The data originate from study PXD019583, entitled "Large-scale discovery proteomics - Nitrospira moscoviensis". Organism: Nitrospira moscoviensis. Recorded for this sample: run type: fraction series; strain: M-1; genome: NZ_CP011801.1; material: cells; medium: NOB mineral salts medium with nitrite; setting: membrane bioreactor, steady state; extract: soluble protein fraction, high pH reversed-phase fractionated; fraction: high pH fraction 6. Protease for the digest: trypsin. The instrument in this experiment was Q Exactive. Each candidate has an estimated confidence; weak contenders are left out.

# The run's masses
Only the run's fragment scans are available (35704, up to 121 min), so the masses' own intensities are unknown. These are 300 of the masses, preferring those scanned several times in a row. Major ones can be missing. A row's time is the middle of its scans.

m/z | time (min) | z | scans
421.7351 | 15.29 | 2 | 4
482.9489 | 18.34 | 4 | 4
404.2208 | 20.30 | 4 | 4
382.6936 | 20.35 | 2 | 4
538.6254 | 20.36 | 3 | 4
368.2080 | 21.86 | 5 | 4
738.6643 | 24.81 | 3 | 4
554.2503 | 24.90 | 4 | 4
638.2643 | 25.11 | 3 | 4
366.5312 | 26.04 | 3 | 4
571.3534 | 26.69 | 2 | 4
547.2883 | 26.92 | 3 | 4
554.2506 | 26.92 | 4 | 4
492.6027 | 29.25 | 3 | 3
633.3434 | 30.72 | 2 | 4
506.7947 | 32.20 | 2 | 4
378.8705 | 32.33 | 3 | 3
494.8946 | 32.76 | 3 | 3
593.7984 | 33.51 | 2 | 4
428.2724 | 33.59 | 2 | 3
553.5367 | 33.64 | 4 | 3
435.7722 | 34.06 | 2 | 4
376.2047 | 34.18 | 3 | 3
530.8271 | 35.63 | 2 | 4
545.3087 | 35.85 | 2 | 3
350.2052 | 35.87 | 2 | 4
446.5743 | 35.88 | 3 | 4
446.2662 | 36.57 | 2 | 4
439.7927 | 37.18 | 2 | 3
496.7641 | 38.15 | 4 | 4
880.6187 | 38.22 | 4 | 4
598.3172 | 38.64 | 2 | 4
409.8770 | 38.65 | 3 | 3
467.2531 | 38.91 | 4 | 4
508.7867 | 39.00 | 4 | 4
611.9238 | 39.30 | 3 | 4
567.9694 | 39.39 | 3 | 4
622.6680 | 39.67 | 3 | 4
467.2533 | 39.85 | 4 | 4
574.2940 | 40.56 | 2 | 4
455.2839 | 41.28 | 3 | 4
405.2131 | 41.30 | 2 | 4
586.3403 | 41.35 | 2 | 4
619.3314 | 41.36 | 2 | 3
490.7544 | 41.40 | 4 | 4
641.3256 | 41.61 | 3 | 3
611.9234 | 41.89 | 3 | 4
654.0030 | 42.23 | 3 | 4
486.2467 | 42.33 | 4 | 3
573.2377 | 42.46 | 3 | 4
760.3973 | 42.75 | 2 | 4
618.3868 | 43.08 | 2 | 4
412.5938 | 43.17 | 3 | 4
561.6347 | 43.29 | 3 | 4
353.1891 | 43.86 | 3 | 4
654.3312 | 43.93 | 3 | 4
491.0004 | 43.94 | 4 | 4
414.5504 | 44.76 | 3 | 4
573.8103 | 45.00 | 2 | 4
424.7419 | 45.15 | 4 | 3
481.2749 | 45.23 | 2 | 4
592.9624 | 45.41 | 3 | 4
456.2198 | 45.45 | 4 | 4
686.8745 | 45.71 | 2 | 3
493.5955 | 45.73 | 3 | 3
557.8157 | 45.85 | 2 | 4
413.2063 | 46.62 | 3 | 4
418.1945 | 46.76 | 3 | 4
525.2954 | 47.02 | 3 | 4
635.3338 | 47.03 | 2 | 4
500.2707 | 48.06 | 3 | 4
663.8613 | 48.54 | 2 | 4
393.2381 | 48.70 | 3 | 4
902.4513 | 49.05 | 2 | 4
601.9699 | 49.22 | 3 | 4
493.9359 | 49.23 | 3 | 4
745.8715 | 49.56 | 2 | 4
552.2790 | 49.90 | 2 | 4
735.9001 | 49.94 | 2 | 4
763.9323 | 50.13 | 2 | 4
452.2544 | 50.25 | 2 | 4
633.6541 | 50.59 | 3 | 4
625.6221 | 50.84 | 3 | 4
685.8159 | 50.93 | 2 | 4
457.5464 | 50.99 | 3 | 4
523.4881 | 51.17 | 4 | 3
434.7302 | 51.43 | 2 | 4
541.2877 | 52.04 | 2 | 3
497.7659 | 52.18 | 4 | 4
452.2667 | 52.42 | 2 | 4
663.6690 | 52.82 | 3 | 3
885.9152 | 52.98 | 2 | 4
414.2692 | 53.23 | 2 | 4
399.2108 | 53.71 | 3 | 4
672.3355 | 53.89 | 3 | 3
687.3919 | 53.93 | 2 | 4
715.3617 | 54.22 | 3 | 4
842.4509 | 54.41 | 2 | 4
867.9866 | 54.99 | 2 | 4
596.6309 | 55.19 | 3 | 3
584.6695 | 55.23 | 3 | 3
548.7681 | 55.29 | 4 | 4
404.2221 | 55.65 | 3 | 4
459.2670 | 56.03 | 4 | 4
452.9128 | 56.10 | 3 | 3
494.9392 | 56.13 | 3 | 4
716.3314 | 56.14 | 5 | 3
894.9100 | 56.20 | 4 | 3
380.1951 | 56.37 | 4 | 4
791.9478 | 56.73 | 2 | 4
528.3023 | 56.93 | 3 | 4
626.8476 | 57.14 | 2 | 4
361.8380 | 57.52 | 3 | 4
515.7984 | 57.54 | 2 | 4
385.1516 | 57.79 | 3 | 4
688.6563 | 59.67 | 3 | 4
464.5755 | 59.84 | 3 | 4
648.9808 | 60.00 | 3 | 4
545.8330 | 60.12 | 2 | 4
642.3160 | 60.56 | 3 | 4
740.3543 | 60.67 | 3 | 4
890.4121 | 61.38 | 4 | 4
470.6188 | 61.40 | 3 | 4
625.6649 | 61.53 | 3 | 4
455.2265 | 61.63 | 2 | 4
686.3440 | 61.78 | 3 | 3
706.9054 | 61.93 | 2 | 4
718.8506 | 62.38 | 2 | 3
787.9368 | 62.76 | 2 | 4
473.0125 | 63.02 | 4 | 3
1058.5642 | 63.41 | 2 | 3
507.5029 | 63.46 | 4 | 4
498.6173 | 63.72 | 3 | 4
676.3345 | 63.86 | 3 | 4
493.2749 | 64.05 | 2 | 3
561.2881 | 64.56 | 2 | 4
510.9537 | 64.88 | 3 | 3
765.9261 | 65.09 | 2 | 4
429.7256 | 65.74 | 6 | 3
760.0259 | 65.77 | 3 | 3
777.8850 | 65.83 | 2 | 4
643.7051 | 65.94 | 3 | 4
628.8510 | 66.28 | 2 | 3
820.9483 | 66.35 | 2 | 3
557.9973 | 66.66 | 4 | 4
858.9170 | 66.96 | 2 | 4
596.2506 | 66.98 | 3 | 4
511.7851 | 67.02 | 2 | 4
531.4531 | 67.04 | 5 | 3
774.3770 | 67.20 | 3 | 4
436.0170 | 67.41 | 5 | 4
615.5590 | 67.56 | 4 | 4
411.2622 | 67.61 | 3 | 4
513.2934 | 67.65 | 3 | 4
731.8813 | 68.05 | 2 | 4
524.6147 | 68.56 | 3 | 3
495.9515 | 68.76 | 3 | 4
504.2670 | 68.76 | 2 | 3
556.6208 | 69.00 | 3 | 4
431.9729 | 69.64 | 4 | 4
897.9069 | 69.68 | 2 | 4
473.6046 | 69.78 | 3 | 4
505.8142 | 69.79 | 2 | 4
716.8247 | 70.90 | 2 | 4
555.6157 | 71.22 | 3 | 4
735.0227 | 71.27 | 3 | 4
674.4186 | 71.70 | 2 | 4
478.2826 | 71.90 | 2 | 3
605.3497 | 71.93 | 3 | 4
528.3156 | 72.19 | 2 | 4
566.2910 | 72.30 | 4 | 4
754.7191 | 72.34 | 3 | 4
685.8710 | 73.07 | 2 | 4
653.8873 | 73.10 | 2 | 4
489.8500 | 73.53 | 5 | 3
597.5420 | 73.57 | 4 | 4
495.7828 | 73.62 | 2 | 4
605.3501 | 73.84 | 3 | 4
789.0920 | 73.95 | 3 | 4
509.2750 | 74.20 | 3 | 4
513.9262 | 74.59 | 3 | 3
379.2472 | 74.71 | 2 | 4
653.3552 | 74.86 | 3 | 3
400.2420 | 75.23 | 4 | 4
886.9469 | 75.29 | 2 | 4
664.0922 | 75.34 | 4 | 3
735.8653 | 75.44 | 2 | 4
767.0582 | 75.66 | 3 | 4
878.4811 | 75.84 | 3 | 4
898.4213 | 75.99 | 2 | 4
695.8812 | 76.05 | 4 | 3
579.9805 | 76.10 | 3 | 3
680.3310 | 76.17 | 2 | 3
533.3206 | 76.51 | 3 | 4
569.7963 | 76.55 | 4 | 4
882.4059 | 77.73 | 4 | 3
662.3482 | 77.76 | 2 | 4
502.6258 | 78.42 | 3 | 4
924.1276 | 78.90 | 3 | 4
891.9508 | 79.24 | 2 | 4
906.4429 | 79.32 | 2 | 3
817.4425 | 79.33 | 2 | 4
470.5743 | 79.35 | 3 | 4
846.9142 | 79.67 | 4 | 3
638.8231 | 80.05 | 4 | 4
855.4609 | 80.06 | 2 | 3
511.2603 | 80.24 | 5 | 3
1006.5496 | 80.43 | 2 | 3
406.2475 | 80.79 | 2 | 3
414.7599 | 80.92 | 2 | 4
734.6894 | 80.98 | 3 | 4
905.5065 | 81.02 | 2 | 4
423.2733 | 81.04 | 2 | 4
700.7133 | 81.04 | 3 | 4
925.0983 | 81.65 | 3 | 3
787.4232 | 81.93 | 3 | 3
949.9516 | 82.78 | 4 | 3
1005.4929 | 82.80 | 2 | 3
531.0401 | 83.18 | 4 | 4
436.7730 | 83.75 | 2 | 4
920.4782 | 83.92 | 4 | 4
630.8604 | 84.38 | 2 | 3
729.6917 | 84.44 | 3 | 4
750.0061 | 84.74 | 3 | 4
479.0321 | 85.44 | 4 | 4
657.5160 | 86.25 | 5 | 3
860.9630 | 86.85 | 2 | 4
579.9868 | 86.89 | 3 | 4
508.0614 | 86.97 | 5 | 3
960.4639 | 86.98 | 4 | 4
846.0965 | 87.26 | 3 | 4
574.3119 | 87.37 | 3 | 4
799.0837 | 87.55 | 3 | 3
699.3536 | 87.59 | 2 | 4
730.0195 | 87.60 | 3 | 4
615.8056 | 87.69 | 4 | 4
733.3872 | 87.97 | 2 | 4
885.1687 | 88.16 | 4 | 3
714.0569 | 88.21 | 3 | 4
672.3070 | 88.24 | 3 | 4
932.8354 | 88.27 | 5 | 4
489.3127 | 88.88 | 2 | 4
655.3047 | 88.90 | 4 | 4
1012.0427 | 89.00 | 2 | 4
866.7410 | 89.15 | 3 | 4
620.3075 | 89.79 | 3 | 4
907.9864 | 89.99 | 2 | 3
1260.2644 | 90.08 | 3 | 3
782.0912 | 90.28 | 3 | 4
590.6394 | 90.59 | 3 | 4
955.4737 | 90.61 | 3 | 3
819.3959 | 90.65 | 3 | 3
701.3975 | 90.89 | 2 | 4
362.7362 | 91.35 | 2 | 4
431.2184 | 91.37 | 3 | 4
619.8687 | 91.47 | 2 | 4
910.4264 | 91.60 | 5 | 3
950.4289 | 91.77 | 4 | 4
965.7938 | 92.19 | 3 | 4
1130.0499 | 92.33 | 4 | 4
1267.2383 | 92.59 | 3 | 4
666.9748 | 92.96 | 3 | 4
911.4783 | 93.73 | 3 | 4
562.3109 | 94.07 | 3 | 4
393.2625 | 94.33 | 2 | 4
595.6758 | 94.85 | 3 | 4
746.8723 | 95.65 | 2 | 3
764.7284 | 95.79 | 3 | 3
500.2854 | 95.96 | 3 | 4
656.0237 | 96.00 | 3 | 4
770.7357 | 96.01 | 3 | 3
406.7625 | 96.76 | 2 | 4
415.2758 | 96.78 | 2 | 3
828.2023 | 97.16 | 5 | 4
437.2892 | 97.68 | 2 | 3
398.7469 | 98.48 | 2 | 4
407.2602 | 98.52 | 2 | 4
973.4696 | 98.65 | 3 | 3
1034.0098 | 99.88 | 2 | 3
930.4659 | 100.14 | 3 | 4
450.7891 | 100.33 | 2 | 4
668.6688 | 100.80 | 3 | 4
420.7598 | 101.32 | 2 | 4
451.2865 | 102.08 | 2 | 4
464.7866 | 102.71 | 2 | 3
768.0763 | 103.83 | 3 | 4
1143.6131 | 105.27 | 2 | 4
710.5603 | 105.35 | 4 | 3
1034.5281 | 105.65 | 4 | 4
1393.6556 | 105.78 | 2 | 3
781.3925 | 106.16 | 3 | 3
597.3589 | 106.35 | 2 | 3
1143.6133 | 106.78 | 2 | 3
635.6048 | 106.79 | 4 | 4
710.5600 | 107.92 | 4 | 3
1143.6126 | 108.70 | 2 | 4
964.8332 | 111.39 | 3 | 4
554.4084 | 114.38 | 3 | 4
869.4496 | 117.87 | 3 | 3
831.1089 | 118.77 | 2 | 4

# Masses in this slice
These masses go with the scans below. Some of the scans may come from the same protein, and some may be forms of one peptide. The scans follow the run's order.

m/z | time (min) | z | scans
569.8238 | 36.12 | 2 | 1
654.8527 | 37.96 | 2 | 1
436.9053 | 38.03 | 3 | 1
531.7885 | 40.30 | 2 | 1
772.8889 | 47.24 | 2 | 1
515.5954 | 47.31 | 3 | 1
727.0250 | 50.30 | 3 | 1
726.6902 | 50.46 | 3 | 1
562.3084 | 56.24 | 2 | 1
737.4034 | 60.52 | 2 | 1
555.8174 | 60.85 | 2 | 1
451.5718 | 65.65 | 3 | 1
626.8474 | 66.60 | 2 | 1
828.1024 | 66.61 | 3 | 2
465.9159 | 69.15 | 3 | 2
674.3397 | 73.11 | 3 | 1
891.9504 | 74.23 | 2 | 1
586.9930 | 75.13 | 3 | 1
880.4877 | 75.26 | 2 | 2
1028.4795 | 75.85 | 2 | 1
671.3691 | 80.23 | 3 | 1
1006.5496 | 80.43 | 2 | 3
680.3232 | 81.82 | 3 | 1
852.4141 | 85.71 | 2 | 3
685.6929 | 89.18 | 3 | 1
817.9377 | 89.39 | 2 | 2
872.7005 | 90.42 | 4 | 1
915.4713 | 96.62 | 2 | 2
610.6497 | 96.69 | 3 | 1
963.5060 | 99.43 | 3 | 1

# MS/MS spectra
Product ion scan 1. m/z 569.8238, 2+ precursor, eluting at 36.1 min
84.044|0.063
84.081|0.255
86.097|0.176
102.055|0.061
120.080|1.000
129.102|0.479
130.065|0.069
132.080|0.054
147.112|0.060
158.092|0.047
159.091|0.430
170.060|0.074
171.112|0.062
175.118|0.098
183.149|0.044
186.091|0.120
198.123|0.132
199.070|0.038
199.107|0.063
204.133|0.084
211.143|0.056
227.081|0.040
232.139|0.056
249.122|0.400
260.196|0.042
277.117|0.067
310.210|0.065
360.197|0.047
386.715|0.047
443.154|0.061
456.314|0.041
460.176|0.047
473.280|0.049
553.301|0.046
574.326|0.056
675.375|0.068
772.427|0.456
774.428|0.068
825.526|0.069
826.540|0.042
Fragment annotation: nothing assigned
Likeliest peptide: unassigned

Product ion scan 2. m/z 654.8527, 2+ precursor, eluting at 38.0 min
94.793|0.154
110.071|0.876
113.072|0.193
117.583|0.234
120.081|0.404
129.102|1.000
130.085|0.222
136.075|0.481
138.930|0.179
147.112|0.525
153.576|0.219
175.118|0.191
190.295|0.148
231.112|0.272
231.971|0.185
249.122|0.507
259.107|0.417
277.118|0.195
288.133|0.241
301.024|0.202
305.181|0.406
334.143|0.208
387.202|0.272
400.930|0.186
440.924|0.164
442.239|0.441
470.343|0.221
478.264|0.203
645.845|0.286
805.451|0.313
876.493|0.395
Fragment annotation: 147.112 = y(1) +K, 305.181 = y(3) +SA, 442.239 = y(4) +H, 876.493 = y(8), 277.118 = b(2) +EF, 334.143 = b(3) +G, 129.102 = y(1)-H2O, 130.085 = y(1)-NH3, 259.107 = b(2)-H2O, 249.122 = a(2), 645.845 = precursor-H2O++, 110.071 = immonium H, 120.081 = immonium F
Likeliest peptide: EFGVAHLIHSAK
ID confidence: 0.99
Protein: Putative HAD-like hydrolase, purine nucleotidase (NITMOv2_4584, A0A0K2GK28)

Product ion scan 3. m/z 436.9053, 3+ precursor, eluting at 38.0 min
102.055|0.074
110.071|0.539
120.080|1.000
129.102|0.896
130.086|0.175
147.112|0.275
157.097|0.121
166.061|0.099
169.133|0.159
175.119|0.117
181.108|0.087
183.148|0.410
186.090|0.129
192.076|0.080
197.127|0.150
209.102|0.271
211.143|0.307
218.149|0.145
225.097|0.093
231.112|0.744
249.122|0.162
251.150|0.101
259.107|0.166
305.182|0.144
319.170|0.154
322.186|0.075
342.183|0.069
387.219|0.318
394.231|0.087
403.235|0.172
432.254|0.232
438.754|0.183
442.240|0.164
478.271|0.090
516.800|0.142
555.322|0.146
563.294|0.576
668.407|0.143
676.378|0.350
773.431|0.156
Same neutral mass as scan 2, in a different charge state and at about the same time. The peaks in common include scan 2's y(1), y(3) and y(4).
Fragment annotation: 147.112 = y(1) +K, 218.149 = y(2) +A, 305.182 = y(3) +S, 442.240 = y(4) +H, 555.322 = y(5) +I, 668.407 = y(6) +L, 403.235 = y(7)++ +H, 438.754 = y(8)++ +A, 516.800 = y(10)++ +GV, 129.102 = y(1)-H2O, 130.086 = y(1)-NH3, 394.231 = y(7)-H2O++, 259.107 = b(2)-H2O, 102.055 = a(1), 249.122 = a(2), 322.186 = internal AHL, 110.071 = immonium H, 120.080 = immonium F
Likeliest peptide: EFGVAHLIHSAK
ID confidence: 0.99
Protein: Putative HAD-like hydrolase, purine nucleotidase (NITMOv2_4584, A0A0K2GK28)
Likely co-fragmented peptide: VPLMIGSR, 2+, precursor 436.75. Ions: 175.119 = y(1), 197.127 = b(2), 319.170 = y(3), 432.254 = y(4), 563.294 = y(5), 676.378 = y(6), 773.431 = y(7)

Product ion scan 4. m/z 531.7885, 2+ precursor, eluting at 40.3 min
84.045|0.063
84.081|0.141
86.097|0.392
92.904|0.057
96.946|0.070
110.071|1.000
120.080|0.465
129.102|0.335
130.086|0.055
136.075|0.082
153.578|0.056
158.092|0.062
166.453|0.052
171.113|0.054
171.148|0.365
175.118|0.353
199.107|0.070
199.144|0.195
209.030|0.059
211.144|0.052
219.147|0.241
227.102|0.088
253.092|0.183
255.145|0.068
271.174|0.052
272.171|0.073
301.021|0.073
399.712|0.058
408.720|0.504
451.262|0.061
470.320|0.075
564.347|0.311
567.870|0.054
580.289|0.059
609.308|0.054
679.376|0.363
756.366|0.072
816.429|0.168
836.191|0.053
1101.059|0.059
Fragment annotation: 175.118 = y(1) +R, 451.262 = y(3) +YL, 564.347 = y(4) +L, 679.376 = y(5) +D, 816.429 = y(6) +H, 408.720 = y(6)++, 158.092 = y(1)-NH3, 271.174 = y(2)-NH3, 399.712 = y(6)-H2O++, 219.147 = a(2), 253.092 = internal HD, 86.097 = immonium L/I, 110.071 = immonium H, 120.080 = immonium F, 136.075 = immonium Y
Likeliest peptide: FVHDLYLR
ID confidence: 0.99
Protein: Three-Cys-motif partner protein TcmP (NITMOv2_3048, A0A0K2GFT0)

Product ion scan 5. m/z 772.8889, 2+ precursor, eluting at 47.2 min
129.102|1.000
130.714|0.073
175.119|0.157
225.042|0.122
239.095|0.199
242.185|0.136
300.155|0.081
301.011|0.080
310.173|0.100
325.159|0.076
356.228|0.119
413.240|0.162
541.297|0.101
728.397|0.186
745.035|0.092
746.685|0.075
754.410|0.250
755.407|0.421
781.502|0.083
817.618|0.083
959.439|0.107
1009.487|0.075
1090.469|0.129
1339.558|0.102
Fragment annotation: 310.173 = y(2) +YK, 959.439 = y(8), 1090.469 = y(9) +M, 242.185 = b(2) +IK, 356.228 = b(3) +N, 129.102 = y(1)-H2O
Likeliest peptide: IKNVMASFNTEYK
ID confidence: 0.90
Protein: Putative peptidase (tldD, A0A0K2GAC9)

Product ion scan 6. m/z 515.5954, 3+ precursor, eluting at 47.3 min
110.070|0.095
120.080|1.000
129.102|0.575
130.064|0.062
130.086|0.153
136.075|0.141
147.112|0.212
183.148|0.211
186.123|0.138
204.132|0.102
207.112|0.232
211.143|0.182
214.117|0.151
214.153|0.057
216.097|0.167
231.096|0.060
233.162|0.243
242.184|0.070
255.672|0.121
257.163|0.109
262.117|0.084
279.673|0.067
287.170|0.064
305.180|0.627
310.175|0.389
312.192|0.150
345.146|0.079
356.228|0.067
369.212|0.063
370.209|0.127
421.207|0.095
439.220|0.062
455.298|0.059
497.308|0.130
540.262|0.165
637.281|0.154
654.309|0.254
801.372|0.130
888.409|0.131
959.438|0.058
Same neutral mass as scan 5, at another charge and at about the same time. The peaks in common include that scan's b(2), b(3), y(2) and y(8).
Fragment annotation: 147.112 = y(1) +K, 310.175 = y(2) +Y, 439.220 = y(3) +E, 540.262 = y(4) +T, 654.309 = y(5) +N, 801.372 = y(6) +F, 888.409 = y(7) +S, 959.438 = y(8) +A, 242.184 = b(2) +IK, 356.228 = b(3) +N, 455.298 = b(4) +V, 129.102 = y(1)-H2O, 130.086 = y(1)-NH3, 421.207 = y(3)-H2O, 637.281 = y(5)-NH3, 186.123 = internal NV-CO, 214.117 = internal NV, 216.097 = internal NT, 231.096 = internal TE, 262.117 = internal FN, 120.080 = immonium F, 136.075 = immonium Y
Likeliest peptide: IKNVMASFNTEYK
ID confidence: 0.99
Protein: Putative peptidase (tldD, A0A0K2GAC9)

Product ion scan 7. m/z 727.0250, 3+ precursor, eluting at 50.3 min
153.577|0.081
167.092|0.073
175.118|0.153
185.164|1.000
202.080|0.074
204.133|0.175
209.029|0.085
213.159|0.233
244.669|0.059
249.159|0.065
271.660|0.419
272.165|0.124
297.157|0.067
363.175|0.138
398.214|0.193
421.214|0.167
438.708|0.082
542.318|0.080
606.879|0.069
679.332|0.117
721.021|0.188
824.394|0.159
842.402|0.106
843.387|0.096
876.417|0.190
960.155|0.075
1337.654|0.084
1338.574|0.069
Fragment annotation: 175.118 = y(1) +R, 542.318 = y(4) +NRP, 271.660 = y(4)++, 421.214 = y(7)++ +PSD, 876.417 = b(7), 438.708 = b(7)++, 1337.654 = b(11), 824.394 = y(7)-NH3, 721.021 = precursor-NH3+++
Likeliest peptide: RVEEFNTIFSNPSDNRPR isolated at M+1
ID confidence: 0.60
Protein: J domain-containing protein (NITMOv2_1492, A0A0K2GAF3), if the peptide is right

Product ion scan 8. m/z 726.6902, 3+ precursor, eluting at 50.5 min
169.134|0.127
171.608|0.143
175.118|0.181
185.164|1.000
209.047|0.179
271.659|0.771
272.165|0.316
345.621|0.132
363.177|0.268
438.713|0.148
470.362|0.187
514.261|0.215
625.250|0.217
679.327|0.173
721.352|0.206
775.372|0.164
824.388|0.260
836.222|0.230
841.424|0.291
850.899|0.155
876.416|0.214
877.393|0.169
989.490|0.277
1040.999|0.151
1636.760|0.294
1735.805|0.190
Fragment annotation: 175.118 = y(1) +R, 271.659 = y(4)++ +NRP, 841.424 = y(7) +PSD, 514.261 = b(4), 775.372 = b(6) +FN, 876.416 = b(7) +T, 438.713 = b(7)++, 989.490 = b(8) +I, 1636.760 = b(14), 824.388 = y(7)-NH3
Likeliest peptide: RVEEFNTIFSNPSDNRPR
ID confidence: 0.90
Protein: J domain-containing protein (NITMOv2_1492, A0A0K2GAF3)

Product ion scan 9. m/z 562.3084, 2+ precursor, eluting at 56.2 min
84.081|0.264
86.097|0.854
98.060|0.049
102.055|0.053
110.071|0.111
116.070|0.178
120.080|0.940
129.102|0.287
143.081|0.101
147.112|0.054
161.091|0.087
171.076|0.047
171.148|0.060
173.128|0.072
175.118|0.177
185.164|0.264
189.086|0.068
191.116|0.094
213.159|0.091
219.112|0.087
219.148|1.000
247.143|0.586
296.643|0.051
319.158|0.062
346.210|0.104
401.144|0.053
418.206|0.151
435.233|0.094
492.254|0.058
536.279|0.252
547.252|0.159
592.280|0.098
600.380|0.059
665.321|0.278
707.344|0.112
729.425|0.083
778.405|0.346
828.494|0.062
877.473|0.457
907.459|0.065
Fragment annotation: 175.118 = y(1) +R, 435.233 = y(3) +PY, 536.279 = y(4) +T, 665.321 = y(5) +E, 778.405 = y(6) +I, 877.473 = y(7) +V, 247.143 = b(2) +FV, 346.210 = b(3) +V, 418.206 = y(3)-NH3, 219.148 = a(2), 185.164 = internal VI-CO, 213.159 = internal VI, 86.097 = immonium L/I, 102.055 = immonium E, 120.080 = immonium F
Likeliest peptide: FVVIETPYR
ID confidence: 0.99
Protein: Three-Cys-motif partner protein TcmP (NITMOv2_3048, A0A0K2GFT0)

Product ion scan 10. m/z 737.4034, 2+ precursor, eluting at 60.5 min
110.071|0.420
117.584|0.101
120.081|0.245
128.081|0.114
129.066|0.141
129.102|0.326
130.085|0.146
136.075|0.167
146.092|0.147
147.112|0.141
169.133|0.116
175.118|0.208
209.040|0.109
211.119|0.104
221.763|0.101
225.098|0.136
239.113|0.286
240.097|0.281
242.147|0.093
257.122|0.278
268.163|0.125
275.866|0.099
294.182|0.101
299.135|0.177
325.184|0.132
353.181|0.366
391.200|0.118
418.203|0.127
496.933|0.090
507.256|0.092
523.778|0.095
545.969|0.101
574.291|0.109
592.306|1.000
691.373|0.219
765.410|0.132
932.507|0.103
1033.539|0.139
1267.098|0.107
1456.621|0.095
Fragment annotation: 147.112 = y(1) +K, 294.182 = y(2) +F, 592.306 = y(5) +PSN, 691.373 = y(6) +V, 932.507 = y(8) +LQ, 257.122 = b(2) +QQ, 129.102 = y(1)-H2O, 130.085 = y(1)-NH3, 391.200 = y(3)-NH3, 574.291 = y(5)-H2O, 239.113 = b(2)-H2O, 240.097 = b(2)-NH3, 353.181 = b(3)-NH3, 765.410 = b(7)-H2O, 242.147 = internal QI, 299.135 = internal PSN, 325.184 = internal QVP, 120.081 = immonium F
Likeliest peptide: QQIATLQVPSNFK
ID confidence: 0.99
Protein: Three-Cys-motif partner protein TcmP (NITMOv2_3048, A0A0K2GFT0)

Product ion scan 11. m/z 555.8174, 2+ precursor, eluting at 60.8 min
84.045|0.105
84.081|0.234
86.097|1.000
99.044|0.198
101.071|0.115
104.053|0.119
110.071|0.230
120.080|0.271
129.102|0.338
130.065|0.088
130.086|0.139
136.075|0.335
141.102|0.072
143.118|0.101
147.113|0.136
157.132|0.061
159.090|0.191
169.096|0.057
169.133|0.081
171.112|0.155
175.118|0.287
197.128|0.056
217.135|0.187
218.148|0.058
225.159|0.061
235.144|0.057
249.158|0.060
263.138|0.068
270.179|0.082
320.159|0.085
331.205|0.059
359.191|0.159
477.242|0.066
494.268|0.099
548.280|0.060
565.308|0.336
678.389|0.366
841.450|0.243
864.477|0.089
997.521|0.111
Fragment annotation: 175.118 = y(1) +R, 331.205 = y(3) +GV, 494.268 = y(4) +Y, 565.308 = y(5) +A, 678.389 = y(6) +L, 841.450 = y(7) +Y, 171.112 = b(2) +LG, 270.179 = b(3) +V, 477.242 = y(4)-NH3, 548.280 = y(5)-NH3, 143.118 = a(2), 235.144 = internal VY-CO, 263.138 = internal VY, 320.159 = internal GVY, 86.097 = immonium L/I, 136.075 = immonium Y
Likeliest peptide: LGVYLAYGVR
ID confidence: 0.99
Protein: DUF4136 domain-containing protein (NITMOv2_0893, A0A0K2G8P2)

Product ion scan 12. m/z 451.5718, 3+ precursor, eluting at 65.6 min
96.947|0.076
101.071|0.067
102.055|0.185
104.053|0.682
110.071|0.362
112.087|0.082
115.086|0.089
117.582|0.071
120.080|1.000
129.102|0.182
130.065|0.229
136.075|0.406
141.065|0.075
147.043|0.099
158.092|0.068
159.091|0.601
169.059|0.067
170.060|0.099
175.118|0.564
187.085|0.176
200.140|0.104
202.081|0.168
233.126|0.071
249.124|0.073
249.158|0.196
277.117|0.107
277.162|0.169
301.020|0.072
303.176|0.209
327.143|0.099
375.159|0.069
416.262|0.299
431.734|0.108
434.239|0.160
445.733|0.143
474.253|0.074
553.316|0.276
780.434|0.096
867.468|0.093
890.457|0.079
Fragment annotation: 175.118 = y(1) +R, 303.176 = y(3) +GA, 416.262 = y(4) +L, 553.316 = y(5) +H, 277.162 = y(5)++, 780.434 = y(7) +NL, 867.468 = y(8) +S, 434.239 = y(8)++, 158.092 = y(1)-NH3, 169.059 = b(2)-H2O, 102.055 = a(1), 202.081 = internal SN, 110.071 = immonium H, 112.087 = immonium R-NH3, 159.091 = immonium W
Likeliest peptide: EGWLSNLHLGAR
ID confidence: 0.99
Protein: Probable DNA ligase (lig, A0A0K2GHU0)

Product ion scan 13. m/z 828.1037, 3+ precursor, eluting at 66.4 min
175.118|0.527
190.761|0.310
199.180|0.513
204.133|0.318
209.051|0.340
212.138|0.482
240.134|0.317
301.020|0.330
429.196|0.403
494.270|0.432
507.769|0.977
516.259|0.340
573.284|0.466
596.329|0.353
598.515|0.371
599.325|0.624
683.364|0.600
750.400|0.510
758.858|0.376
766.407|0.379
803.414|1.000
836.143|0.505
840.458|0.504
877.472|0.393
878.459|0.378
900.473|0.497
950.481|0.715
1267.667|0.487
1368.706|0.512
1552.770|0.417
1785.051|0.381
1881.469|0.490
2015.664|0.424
Fragment annotation: 803.414 = y(7), 950.481 = y(8) +F, 1267.667 = y(11) +FAV, 1368.706 = y(12) +T, 683.364 = b(6), 877.472 = b(8) +PP, 507.769 = b(9)++ +H, 766.407 = b(14)++, 212.138 = b(2)-H2O, 599.325 = b(11)-NH3++, 429.196 = internal PTTE
Likeliest peptide: KTDQPLPPHVTFAVFPTTEVEK isolated at M+1
ID confidence: 0.90
Protein: DUF4136 domain-containing protein (NITMOv2_0893, A0A0K2G8P2)

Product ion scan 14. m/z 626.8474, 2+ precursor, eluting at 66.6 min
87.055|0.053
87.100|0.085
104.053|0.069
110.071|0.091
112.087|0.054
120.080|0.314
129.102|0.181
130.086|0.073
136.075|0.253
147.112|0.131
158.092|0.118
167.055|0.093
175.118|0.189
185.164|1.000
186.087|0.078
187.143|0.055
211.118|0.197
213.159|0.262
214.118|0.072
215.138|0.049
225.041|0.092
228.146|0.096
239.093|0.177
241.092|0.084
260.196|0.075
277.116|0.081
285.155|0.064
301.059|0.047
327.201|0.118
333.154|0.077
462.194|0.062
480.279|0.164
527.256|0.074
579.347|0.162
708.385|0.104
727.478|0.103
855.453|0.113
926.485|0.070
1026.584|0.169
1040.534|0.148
Fragment annotation: 147.112 = y(1) +K, 260.196 = y(2) +L, 480.279 = y(4) +GY, 579.347 = y(5) +V, 708.385 = y(6) +E, 855.453 = y(7) +F, 926.485 = y(8) +A, 1040.534 = y(9) +N, 213.159 = b(2) +IV, 327.201 = b(3) +N, 129.102 = y(1)-H2O, 130.086 = y(1)-NH3, 185.164 = a(2), 158.092 = internal NA-CO, 186.087 = internal NA, 214.118 = internal VN, 277.116 = internal FE, 285.155 = internal VNA, 333.154 = internal NAF, 462.194 = internal NAFE, 87.055 = immonium N, 120.080 = immonium F, 136.075 = immonium Y
Likeliest peptide: IVNAFEVGYLK
ID confidence: 0.99
Protein: Putative HAD-like hydrolase, purine nucleotidase (NITMOv2_4584, A0A0K2GK28)

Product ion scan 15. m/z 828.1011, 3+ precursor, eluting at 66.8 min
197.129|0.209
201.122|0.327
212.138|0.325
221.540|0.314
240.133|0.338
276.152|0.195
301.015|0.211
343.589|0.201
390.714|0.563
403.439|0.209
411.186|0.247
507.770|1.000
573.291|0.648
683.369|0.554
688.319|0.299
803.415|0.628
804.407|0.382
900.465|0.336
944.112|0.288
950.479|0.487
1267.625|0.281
Fragment annotation: 276.152 = y(2) +EK, 803.415 = y(7), 950.479 = y(8) +F, 683.369 = b(6), 390.714 = b(7)++ +P, 507.770 = b(9)++ +PH, 212.138 = b(2)-H2O, 201.122 = internal VT
Likeliest peptide: KTDQPLPPHVTFAVFPTTEVEK isolated at M+1
ID confidence: 0.90
Protein: DUF4136 domain-containing protein (NITMOv2_0893, A0A0K2G8P2)

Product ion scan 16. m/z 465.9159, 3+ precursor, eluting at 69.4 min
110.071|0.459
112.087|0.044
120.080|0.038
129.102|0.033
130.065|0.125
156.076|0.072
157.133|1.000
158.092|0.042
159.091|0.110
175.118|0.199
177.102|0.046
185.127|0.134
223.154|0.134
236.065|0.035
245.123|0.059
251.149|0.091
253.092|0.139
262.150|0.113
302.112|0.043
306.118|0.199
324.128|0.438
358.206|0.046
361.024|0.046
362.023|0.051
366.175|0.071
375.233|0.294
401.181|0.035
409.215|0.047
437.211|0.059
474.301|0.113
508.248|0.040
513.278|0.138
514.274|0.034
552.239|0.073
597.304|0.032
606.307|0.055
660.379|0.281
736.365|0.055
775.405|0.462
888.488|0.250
Fragment annotation: 175.118 = y(1) +R, 262.150 = y(2) +S, 375.233 = y(3) +L, 474.301 = y(4) +V, 660.379 = y(5) +W, 775.405 = y(6) +D, 888.488 = y(7) +I, 513.278 = y(8)++ +H, 606.307 = y(10)++ +AD, 185.127 = b(2) +AI, 508.248 = b(5) +ADH, 736.365 = b(7) +ID, 158.092 = y(1)-NH3, 245.123 = y(2)-NH3, 358.206 = y(3)-NH3, 597.304 = y(10)-H2O++, 157.133 = a(2), 223.154 = internal HI-CO, 251.149 = internal HI, 253.092 = internal DH, 302.112 = internal DW, 324.128 = internal ADH, 366.175 = internal DHI, 401.181 = internal DWV, 437.211 = internal IADH, 110.071 = immonium H, 112.087 = immonium R-NH3, 159.091 = immonium W
Likeliest peptide: AIADHIDWVLSR
ID confidence: 0.99
Protein: Ribosomal silencing factor RsfS (rsfS, A0A0K2G977)

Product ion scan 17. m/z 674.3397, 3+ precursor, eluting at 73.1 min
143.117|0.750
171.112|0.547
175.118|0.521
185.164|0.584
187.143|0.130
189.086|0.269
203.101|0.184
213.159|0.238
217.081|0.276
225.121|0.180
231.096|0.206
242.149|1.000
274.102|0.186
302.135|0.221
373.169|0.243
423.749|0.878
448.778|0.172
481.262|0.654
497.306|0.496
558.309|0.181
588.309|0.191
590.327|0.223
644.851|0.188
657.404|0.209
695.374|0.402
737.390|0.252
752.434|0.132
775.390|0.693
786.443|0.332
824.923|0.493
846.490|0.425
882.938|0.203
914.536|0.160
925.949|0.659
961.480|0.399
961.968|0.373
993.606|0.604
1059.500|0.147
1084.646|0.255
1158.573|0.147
Fragment annotation: 175.118 = y(1) +R, 846.490 = y(7), 423.749 = y(7)++, 481.262 = y(8)++ +D, 588.309 = y(10)++ +VD, 644.851 = y(11)++ +I, 695.374 = y(12)++ +T, 775.390 = y(13)++ +C[+57.0215], 824.923 = y(14)++ +V, 925.949 = y(16)++ +SD, 171.112 = b(2) +VA, 373.169 = b(4) +SD, 558.309 = y(4)-NH3, 143.117 = a(2), 274.102 = internal ASD, 302.135 = internal SDV
Likeliest peptide: VASDVC[+57.0215]TIVDDGTLPFRR
ID confidence: 0.99
Protein: Putative peptidase (tldD, A0A0K2GAC9)
Likely co-fragmented peptide: VLTEAAINGREDNLLGLKENVIVGR, 4+, precursor 674.13. Ions: 213.159 = b(2), 657.404 = y(6), 786.443 = y(7), 914.536 = y(8), 1084.646 = y(10)

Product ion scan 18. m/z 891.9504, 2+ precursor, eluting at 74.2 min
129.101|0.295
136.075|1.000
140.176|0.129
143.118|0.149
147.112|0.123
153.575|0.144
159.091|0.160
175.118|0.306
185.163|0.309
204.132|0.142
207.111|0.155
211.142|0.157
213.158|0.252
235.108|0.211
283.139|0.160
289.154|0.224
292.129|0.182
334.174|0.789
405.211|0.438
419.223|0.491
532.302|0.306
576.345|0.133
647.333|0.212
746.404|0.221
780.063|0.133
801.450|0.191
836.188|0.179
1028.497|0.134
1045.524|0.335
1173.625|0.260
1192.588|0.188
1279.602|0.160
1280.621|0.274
Fragment annotation: 147.112 = y(1) +K, 204.132 = y(2) +G, 419.223 = y(4) +TN, 532.302 = y(5) +I, 647.333 = y(6) +D, 746.404 = y(7) +V, 1045.524 = y(11), 1192.588 = y(12) +F, 334.174 = b(3) +GLY, 405.211 = b(4) +A, 129.101 = y(1)-H2O, 1028.497 = y(11)-NH3, 143.118 = a(2), 207.111 = internal YA-CO, 235.108 = internal YA, 292.129 = internal SFG, 136.075 = immonium Y
Likeliest peptide: GLYAVSFGGGQVDITNGK
ID confidence: 0.99
Protein: Putative peptidase (tldD, A0A0K2GAC9)

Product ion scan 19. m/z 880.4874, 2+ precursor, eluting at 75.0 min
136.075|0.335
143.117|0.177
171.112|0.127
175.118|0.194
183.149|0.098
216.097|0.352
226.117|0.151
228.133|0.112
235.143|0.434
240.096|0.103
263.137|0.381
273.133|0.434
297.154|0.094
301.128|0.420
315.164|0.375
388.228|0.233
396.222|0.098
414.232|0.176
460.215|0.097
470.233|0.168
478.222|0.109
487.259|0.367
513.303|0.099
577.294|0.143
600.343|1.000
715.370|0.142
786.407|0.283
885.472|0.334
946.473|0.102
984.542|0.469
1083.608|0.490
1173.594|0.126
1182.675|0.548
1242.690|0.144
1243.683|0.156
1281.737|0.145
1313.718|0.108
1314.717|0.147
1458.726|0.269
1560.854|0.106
Fragment annotation: 175.118 = y(1) +R, 487.259 = y(4) +PQS, 600.343 = y(5) +L, 715.370 = y(6) +D, 786.407 = y(7) +A, 885.472 = y(8) +V, 984.542 = y(9) +V, 1083.608 = y(10) +V, 1182.675 = y(11) +V, 1281.737 = y(12) +V, 263.137 = b(2) +YV, 478.222 = b(4) +SQ, 577.294 = b(5) +V, 470.233 = y(4)-NH3, 460.215 = b(4)-H2O, 235.143 = a(2), 143.117 = internal VA-CO, 171.112 = internal VA, 216.097 = internal SQ, 226.117 = internal PQ, 228.133 = internal QV, 297.154 = internal VSQ-H2O, 315.164 = internal VSQ, 414.232 = internal VSQV, 136.075 = immonium Y
Likeliest peptide: YVSQVVVVVADLPQSR isolated at M+1
ID confidence: 0.99
Protein: DUF4136 domain-containing protein (NITMOv2_0893, A0A0K2G8P2)

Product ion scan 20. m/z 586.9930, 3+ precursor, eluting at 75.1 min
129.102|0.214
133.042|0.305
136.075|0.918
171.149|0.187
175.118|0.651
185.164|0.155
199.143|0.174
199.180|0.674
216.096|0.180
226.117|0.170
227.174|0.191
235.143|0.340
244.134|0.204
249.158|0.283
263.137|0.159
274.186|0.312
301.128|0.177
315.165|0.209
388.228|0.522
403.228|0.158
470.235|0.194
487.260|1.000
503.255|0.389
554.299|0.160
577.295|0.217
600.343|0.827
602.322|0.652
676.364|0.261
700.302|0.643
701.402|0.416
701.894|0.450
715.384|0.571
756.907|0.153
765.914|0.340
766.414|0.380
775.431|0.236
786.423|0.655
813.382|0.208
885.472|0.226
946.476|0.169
Fragment annotation: 175.118 = y(1) +R, 487.260 = y(4) +PQS, 244.134 = y(4)++, 600.343 = y(5) +L, 885.472 = y(8) +VAD, 263.137 = b(2) +YV, 577.295 = b(5) +SQV, 676.364 = b(6) +V, 775.431 = b(7) +V, 470.235 = y(4)-NH3, 235.143 = a(2), 171.149 = internal VV-CO, 199.143 = internal VV, 216.096 = internal SQ, 226.117 = internal PQ, 315.165 = internal VSQ, 136.075 = immonium Y
Likeliest peptide: YVSQVVVVVADLPQSR
ID confidence: 0.99
Protein: DUF4136 domain-containing protein (NITMOv2_0893, A0A0K2G8P2)

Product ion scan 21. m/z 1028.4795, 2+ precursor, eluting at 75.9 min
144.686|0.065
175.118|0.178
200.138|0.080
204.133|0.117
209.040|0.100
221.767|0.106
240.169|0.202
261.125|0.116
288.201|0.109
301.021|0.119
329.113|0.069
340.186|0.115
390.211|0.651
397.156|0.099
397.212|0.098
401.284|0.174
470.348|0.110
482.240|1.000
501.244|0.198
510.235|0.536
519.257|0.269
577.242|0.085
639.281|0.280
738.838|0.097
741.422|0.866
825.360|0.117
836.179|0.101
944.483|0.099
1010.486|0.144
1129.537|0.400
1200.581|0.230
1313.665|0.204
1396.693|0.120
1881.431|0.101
Fragment annotation: 175.118 = y(1) +R, 288.201 = y(2) +I, 401.284 = y(3) +I, 741.422 = y(6) +PQD, 1129.537 = y(10), 1200.581 = y(11) +A, 1313.665 = y(12) +L, 1396.693 = y(13)-CH4SO, 577.242 = b(5)-H2O
Likeliest peptide: MTNTFM[+15.9949]LAGESDPQDIIR isolated at M+1
ID confidence: 0.85
Protein: Putative peptidase (tldD, A0A0K2GAC9)

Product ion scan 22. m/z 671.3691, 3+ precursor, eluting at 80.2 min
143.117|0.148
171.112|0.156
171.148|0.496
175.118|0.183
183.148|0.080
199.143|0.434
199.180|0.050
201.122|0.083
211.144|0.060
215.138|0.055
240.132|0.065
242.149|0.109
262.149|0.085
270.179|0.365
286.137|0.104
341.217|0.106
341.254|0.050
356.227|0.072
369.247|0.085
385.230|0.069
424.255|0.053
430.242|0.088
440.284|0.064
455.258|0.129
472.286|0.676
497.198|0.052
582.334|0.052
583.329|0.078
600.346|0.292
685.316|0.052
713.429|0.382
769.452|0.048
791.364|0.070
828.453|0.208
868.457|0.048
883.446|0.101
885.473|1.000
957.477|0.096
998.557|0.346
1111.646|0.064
Fragment annotation: 175.118 = y(1) +R, 262.149 = y(2) +S, 472.286 = y(4) +PL, 600.346 = y(5) +Q, 713.429 = y(6) +I, 828.453 = y(7) +D, 885.473 = y(8) +G, 998.557 = y(9) +I, 1111.646 = y(10) +L, 199.143 = b(2) +VV, 270.179 = b(3) +A, 369.247 = b(4) +V, 440.284 = b(5) +A, 455.258 = y(4)-NH3, 582.334 = y(5)-H2O, 883.446 = b(10)-H2O, 171.148 = a(2), 341.254 = a(4), 143.117 = internal VA-CO, 171.112 = internal VA, 183.148 = internal PL-CO, 201.122 = internal LS, 211.144 = internal PL, 215.138 = internal TL, 242.149 = internal IQ, 286.137 = internal IGD, 341.217 = internal VAVA
Likeliest peptide: VVAVATSDGTLIGDIQPLSR
ID confidence: 0.99
Protein: Putative peptidase (tldD, A0A0K2GAC9)

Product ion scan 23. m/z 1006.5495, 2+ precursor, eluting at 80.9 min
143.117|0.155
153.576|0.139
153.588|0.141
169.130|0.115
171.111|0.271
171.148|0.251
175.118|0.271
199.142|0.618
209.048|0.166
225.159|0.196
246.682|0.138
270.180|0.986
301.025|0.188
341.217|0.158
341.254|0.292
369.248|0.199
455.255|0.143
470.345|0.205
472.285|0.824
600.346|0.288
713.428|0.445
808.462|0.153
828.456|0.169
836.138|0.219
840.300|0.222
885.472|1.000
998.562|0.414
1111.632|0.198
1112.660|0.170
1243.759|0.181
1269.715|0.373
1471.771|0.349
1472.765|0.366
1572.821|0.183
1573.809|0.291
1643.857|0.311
The same neutral mass as scan 22, in a different charge state. Shared peaks include scan 22's y(1), y(4), y(5), y(6), y(7), y(8), y(9) and y(10).
Fragment annotation: 175.118 = y(1) +R, 472.285 = y(4) +PLS, 600.346 = y(5) +Q, 713.428 = y(6) +I, 828.456 = y(7) +D, 885.472 = y(8) +G, 998.562 = y(9) +I, 1111.632 = y(10) +L, 1269.715 = y(12) +GT, 1471.771 = y(14) +SD, 1572.821 = y(15) +T, 1643.857 = y(16) +A, 199.142 = b(2) +VV, 270.180 = b(3) +A, 369.248 = b(4) +V, 455.255 = y(4)-NH3, 171.148 = a(2), 341.254 = a(4), 143.117 = internal VA-CO, 171.111 = internal VA, 341.217 = internal VAVA, 1472.765 = y(14) isotope
Likeliest peptide: VVAVATSDGTLIGDIQPLSR
ID confidence: 0.99
Protein: Putative peptidase (tldD, A0A0K2GAC9)

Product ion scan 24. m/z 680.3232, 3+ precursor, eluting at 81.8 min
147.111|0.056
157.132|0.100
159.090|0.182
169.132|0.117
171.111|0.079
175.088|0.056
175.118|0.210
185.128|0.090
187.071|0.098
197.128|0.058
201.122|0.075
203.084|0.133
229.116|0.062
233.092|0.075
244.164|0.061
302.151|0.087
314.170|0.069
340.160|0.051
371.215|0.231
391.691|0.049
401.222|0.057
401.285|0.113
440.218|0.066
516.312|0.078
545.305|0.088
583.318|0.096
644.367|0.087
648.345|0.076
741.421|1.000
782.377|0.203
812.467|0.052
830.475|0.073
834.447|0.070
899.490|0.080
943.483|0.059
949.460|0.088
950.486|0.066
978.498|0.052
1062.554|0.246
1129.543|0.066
Fragment annotation: 175.118 = y(1) +R, 401.285 = y(3) +II, 516.312 = y(4) +D, 644.367 = y(5) +Q, 741.421 = y(6) +P, 371.215 = y(6)++, 943.483 = y(8) +SD, 1129.543 = y(10) +GE, 233.092 = b(2) +MT, 157.132 = internal LA-CO, 185.128 = internal LA, 187.071 = internal GE, 201.122 = internal DI-CO, 229.116 = internal DI
Likeliest peptide: MTNTFMLAGESDPQDIIR
ID confidence: 0.90
Protein: Putative peptidase (tldD, A0A0K2GAC9)

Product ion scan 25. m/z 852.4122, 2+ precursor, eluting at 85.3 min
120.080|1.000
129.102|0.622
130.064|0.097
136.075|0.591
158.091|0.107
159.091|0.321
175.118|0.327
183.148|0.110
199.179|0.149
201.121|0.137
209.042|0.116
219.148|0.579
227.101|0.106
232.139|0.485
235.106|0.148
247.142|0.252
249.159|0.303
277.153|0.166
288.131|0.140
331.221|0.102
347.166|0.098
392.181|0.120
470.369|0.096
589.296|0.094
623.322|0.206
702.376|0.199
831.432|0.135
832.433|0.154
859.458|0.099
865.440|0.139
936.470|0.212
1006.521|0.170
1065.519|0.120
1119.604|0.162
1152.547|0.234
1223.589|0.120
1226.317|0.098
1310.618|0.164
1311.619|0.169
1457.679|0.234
Fragment annotation: 175.118 = y(1) +R, 232.139 = y(2) +G, 347.166 = y(3) +D, 589.296 = y(5) +IE, 702.376 = y(6) +L, 865.440 = y(7) +Y, 936.470 = y(8) +A, 1065.519 = y(9) +E, 1152.547 = y(10) +S, 1223.589 = y(11) +A, 1310.618 = y(12) +S, 1457.679 = y(13) +F, 247.142 = b(2) +FV, 158.091 = y(1)-NH3, 219.148 = a(2), 235.106 = internal FS, 249.159 = internal YL-CO, 277.153 = internal YL, 120.080 = immonium F, 136.075 = immonium Y, 1311.619 = y(12) isotope
Likeliest peptide: FVFSASEAYLIEDGR
ID confidence: 0.99
Protein: Putative peptidase (tldD, A0A0K2GAC9)

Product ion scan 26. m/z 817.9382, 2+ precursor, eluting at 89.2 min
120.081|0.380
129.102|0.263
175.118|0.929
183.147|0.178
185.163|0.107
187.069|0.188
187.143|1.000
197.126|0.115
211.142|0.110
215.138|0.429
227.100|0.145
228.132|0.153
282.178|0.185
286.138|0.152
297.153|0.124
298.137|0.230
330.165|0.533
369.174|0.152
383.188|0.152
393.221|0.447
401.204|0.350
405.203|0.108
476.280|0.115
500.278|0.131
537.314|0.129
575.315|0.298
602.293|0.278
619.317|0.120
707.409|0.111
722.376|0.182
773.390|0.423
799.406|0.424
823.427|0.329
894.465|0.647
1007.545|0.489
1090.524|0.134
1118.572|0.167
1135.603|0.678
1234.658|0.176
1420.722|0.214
Fragment annotation: 175.118 = y(1) +R, 405.203 = y(3) +TE, 575.315 = y(5) +GL, 722.376 = y(6) +F, 823.427 = y(7) +T, 894.465 = y(8) +A, 1007.545 = y(9) +L, 1135.603 = y(10) +Q, 1234.658 = y(11) +V, 1420.722 = y(13) +DA, 215.138 = b(2) +TI, 330.165 = b(3) +D, 401.204 = b(4) +A, 500.278 = b(5) +V, 1118.572 = y(10)-NH3, 197.126 = b(2)-H2O, 383.188 = b(4)-H2O, 187.143 = a(2), 187.069 = internal DA, 228.132 = internal VQ, 286.138 = internal DAV, 120.081 = immonium F
Likeliest peptide: TIDAVQLATFGLTER
ID confidence: 0.99
Protein: Putative peptidase (tldD, A0A0K2GAC9)

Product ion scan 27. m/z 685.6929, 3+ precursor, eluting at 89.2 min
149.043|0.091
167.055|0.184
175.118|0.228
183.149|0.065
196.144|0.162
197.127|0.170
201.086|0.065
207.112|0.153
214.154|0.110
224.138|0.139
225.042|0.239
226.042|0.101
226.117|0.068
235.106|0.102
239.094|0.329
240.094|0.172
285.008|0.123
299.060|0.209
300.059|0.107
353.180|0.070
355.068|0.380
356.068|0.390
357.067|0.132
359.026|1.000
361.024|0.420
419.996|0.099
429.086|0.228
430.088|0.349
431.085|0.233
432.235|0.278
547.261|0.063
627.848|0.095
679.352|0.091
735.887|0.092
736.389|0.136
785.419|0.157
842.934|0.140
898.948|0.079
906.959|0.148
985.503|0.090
Fragment annotation: 175.118 = y(1) +R, 432.235 = y(3) +WA, 547.261 = y(4) +D, 985.503 = y(8), 627.848 = y(10)++ +RL, 735.887 = y(12)++ +TD, 785.419 = y(13)++ +V, 842.934 = y(14)++ +D, 906.959 = y(15)++ +Q, 224.138 = b(2)-H2O, 353.180 = b(3)-NH3, 214.154 = a(2), 679.352 = precursor-H2O+++, 736.389 = y(12)++ isotope
Likeliest peptide: QLQDVTDRLPEIVDWAR isolated at M+1
ID confidence: 0.99
Protein: Probable DNA ligase (lig, A0A0K2GHU0)

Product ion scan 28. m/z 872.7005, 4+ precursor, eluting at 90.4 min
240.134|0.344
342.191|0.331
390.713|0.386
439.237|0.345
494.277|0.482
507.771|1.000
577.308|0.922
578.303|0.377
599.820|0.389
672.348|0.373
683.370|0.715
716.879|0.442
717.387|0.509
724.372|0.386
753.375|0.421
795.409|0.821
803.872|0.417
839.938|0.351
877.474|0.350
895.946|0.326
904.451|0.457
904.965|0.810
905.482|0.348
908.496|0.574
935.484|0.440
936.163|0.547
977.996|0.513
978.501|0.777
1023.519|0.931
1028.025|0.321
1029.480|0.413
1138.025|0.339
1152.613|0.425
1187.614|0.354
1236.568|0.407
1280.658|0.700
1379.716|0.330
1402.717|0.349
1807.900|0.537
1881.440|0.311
Fragment annotation: 577.308 = y(5), 724.372 = y(6) +F, 795.409 = y(7) +A, 908.496 = y(8) +L, 1023.519 = y(9) +D, 1280.658 = y(11) +EK, 1379.716 = y(12) +V, 1807.900 = y(16), 904.451 = y(16)++, 977.996 = y(17)++ +F, 683.370 = b(6), 342.191 = b(6)++, 390.713 = b(7)++ +P, 877.474 = b(8) +P, 439.237 = b(8)++, 507.771 = b(9)++ +H, 716.879 = b(13)++, 839.938 = b(15)++ +VF, 895.946 = y(16)-NH3++, 672.348 = b(12)-H2O++, 717.387 = b(13)++ isotope, 978.501 = y(17)++ isotope
Likeliest peptide: KTDQPLPPHVTFAVFPTTEVEKDLAFPAYAR isolated at M+2
ID confidence: 0.90
Protein: DUF4136 domain-containing protein (NITMOv2_0893, A0A0K2G8P2)

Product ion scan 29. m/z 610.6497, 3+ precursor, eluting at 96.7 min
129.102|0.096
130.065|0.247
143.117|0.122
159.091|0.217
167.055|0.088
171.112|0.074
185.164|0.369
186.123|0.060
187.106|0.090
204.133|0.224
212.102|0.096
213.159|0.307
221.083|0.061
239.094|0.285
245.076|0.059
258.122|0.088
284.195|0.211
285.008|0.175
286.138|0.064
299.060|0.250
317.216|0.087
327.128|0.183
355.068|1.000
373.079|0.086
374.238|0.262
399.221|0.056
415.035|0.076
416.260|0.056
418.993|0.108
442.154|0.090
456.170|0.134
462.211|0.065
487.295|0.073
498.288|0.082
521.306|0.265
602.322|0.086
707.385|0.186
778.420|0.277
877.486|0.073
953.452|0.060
Fragment annotation: 204.133 = y(2) +GK, 317.216 = y(3) +L, 374.238 = y(4) +G, 521.306 = y(5) +F, 707.385 = y(6) +W, 778.420 = y(7) +A, 877.486 = y(8) +V, 213.159 = b(2) +VL, 284.195 = b(3) +A, 498.288 = b(5) +VD, 953.452 = b(9), 129.102 = y(1)-H2O, 186.123 = y(2)-H2O, 187.106 = y(2)-NH3, 185.164 = a(2), 143.117 = internal AV-CO, 171.112 = internal AV, 212.102 = internal PN, 245.076 = internal DE, 258.122 = internal AW, 286.138 = internal AVD, 327.128 = internal DPN, 399.221 = internal LAVD, 442.154 = internal DPND, 456.170 = internal PNDE, 462.211 = internal AWFG, 159.091 = immonium W
Likeliest peptide: VLAVDPNDEVAWFGLGK
ID confidence: 0.99
Protein: Uncharacterized protein (NITMOv2_3600, A0A0K2GHA6)

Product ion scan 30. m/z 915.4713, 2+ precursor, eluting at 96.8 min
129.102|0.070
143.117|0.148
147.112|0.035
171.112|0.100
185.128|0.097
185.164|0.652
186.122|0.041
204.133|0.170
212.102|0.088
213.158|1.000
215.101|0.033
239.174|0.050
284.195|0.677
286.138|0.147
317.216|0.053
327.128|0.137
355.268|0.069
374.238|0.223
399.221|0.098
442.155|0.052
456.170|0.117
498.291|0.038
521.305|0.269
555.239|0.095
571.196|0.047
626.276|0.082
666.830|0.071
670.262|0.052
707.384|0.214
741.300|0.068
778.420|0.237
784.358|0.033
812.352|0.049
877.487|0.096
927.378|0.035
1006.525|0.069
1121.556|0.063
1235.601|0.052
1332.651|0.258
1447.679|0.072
The same neutral mass as scan 29, in a different charge state and at about the same time. The peaks in common include that scan's b(5), y(2), y(3), y(4), y(5), y(6), y(7) and y(8).
Fragment annotation: 147.112 = y(1) +K, 204.133 = y(2) +G, 317.216 = y(3) +L, 374.238 = y(4) +G, 521.305 = y(5) +F, 707.384 = y(6) +W, 778.420 = y(7) +A, 877.487 = y(8) +V, 1006.525 = y(9) +E, 1121.556 = y(10) +D, 1235.601 = y(11) +N, 1332.651 = y(12) +P, 666.830 = y(12)++, 1447.679 = y(13) +D, 213.158 = b(2) +VL, 284.195 = b(3) +A, 498.291 = b(5) +VD, 129.102 = y(1)-H2O, 186.122 = y(2)-H2O, 185.164 = a(2), 143.117 = internal AV-CO, 171.112 = internal AV, 185.128 = internal LA, 212.102 = internal PN, 215.101 = internal VD, 286.138 = internal AVD, 327.128 = internal DPN, 399.221 = internal LAVD, 442.155 = internal DPND, 456.170 = internal PNDE, 555.239 = internal PNDEV, 626.276 = internal PNDEVA
Likeliest peptide: VLAVDPNDEVAWFGLGK
ID confidence: 0.99
Protein: Uncharacterized protein (NITMOv2_3600, A0A0K2GHA6)

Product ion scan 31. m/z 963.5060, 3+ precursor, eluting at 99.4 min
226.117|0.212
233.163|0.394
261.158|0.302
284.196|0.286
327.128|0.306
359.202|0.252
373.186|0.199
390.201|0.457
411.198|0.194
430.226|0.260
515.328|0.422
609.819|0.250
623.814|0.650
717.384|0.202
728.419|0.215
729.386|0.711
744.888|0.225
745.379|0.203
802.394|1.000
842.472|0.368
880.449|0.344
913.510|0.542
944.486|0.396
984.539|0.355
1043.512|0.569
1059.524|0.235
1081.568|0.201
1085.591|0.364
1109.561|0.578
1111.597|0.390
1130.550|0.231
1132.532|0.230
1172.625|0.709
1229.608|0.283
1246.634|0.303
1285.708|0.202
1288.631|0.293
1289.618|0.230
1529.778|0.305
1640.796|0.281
Fragment annotation: 359.202 = y(3) +SPR, 729.386 = y(7), 842.472 = y(8) +I, 913.510 = y(9) +A, 984.539 = y(10) +A, 1085.591 = y(11) +T, 1172.625 = y(12) +S, 1285.708 = y(13) +I, 1529.778 = y(15) +ED, 1109.561 = b(10), 1246.634 = b(11) +H, 623.814 = b(11)++, 744.888 = b(13)++ +IE, 802.394 = b(14)++ +D, 1229.608 = b(11)-NH3
Likeliest peptide: SDGTPWRPIVHIEDISTAAIGALESPR
ID confidence: 0.90
Protein: NAD-dependent epimerase/dehydratase (NITMOv2_3409, A0A0K2GFS2)

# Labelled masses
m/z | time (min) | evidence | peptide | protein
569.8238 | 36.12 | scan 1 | unknown | -
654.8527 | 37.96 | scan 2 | EFGVAHLIHSAK | Putative HAD-like hydrolase, purine nucleotidase (A0A0K2GK28)
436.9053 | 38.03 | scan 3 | EFGVAHLIHSAK | Putative HAD-like hydrolase, purine nucleotidase (A0A0K2GK28)
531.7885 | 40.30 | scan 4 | FVHDLYLR | Three-Cys-motif partner protein TcmP (A0A0K2GFT0)
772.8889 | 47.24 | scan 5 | IKNVMASFNTEYK | tldD
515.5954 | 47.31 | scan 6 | IKNVMASFNTEYK | tldD
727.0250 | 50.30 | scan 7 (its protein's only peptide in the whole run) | RVEEFNTIFSNPSDNRPR isolated at M+1 (uncertain) | J domain-containing protein (A0A0K2GAF3), if the peptide is right (rests on one peptide)
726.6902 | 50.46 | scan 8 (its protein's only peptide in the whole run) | RVEEFNTIFSNPSDNRPR | J domain-containing protein (A0A0K2GAF3) (rests on one peptide)
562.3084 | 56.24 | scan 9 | FVVIETPYR | Three-Cys-motif partner protein TcmP (A0A0K2GFT0)
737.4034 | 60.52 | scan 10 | QQIATLQVPSNFK | Three-Cys-motif partner protein TcmP (A0A0K2GFT0)
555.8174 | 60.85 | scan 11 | LGVYLAYGVR | DUF4136 domain-containing protein (A0A0K2G8P2)
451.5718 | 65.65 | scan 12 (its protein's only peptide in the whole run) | EGWLSNLHLGAR | lig (rests on one peptide)
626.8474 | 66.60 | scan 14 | IVNAFEVGYLK | Putative HAD-like hydrolase, purine nucleotidase (A0A0K2GK28)
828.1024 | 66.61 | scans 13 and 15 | KTDQPLPPHVTFAVFPTTEVEK isolated at M+1 | DUF4136 domain-containing protein (A0A0K2G8P2)
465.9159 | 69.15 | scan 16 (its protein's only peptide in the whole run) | AIADHIDWVLSR | rsfS (rests on one peptide)
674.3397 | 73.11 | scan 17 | VASDVC[+57.0215]TIVDDGTLPFRR | tldD
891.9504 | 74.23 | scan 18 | GLYAVSFGGGQVDITNGK | tldD
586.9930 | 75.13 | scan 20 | YVSQVVVVVADLPQSR | DUF4136 domain-containing protein (A0A0K2G8P2)
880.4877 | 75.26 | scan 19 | YVSQVVVVVADLPQSR isolated at M+1 | DUF4136 domain-containing protein (A0A0K2G8P2)
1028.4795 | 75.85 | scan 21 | MTNTFM[+15.9949]LAGESDPQDIIR isolated at M+1 | tldD
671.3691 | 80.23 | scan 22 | VVAVATSDGTLIGDIQPLSR | tldD
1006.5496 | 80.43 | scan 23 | VVAVATSDGTLIGDIQPLSR | tldD
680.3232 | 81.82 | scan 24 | MTNTFMLAGESDPQDIIR | tldD
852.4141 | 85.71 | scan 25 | FVFSASEAYLIEDGR | tldD
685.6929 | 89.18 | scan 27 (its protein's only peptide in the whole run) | QLQDVTDRLPEIVDWAR isolated at M+1 | lig (rests on one peptide)
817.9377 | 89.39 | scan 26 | TIDAVQLATFGLTER | tldD
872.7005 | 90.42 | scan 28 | KTDQPLPPHVTFAVFPTTEVEKDLAFPAYAR isolated at M+2 | DUF4136 domain-containing protein (A0A0K2G8P2)
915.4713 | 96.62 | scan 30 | VLAVDPNDEVAWFGLGK | Uncharacterized protein (A0A0K2GHA6)
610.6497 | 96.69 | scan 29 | VLAVDPNDEVAWFGLGK | Uncharacterized protein (A0A0K2GHA6)
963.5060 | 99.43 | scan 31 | SDGTPWRPIVHIEDISTAAIGALESPR | NAD-dependent epimerase/dehydratase (A0A0K2GFS2)

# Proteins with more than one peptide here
- Scans 2, 3 and 14: 2 peptides of Putative HAD-like hydrolase, purine nucleotidase (NITMOv2_4584, A0A0K2GK28). These scans cover residues 147-157 and 192-203 of its 232 residues.
- Scans 4, 9 and 10: 3 peptides of Three-Cys-motif partner protein TcmP (NITMOv2_3048, A0A0K2GFT0). These scans cover residues 94-106, 209-216 and 313-321 of its 364 residues.
- Scans 5, 6, 17, 18, 21, 22, 23, 24, 25 and 26: 7 peptides of Putative peptidase (tldD, A0A0K2GAC9). These scans cover residues 19-33, 168-200, 301-318, 375-392 and 397-429 of its 494 residues.
- Scans 11, 13, 15, 19, 20 and 28: 4 peptides of DUF4136 domain-containing protein (NITMOv2_0893, A0A0K2G8P2). These scans cover residues 34-64, 85-94 and 136-151 of its 212 residues.
- Scans 12 and 27: 2 peptides of Probable DNA ligase (lig, A0A0K2GHU0). These scans cover residues 233-249 and 400-411 of its 511 residues.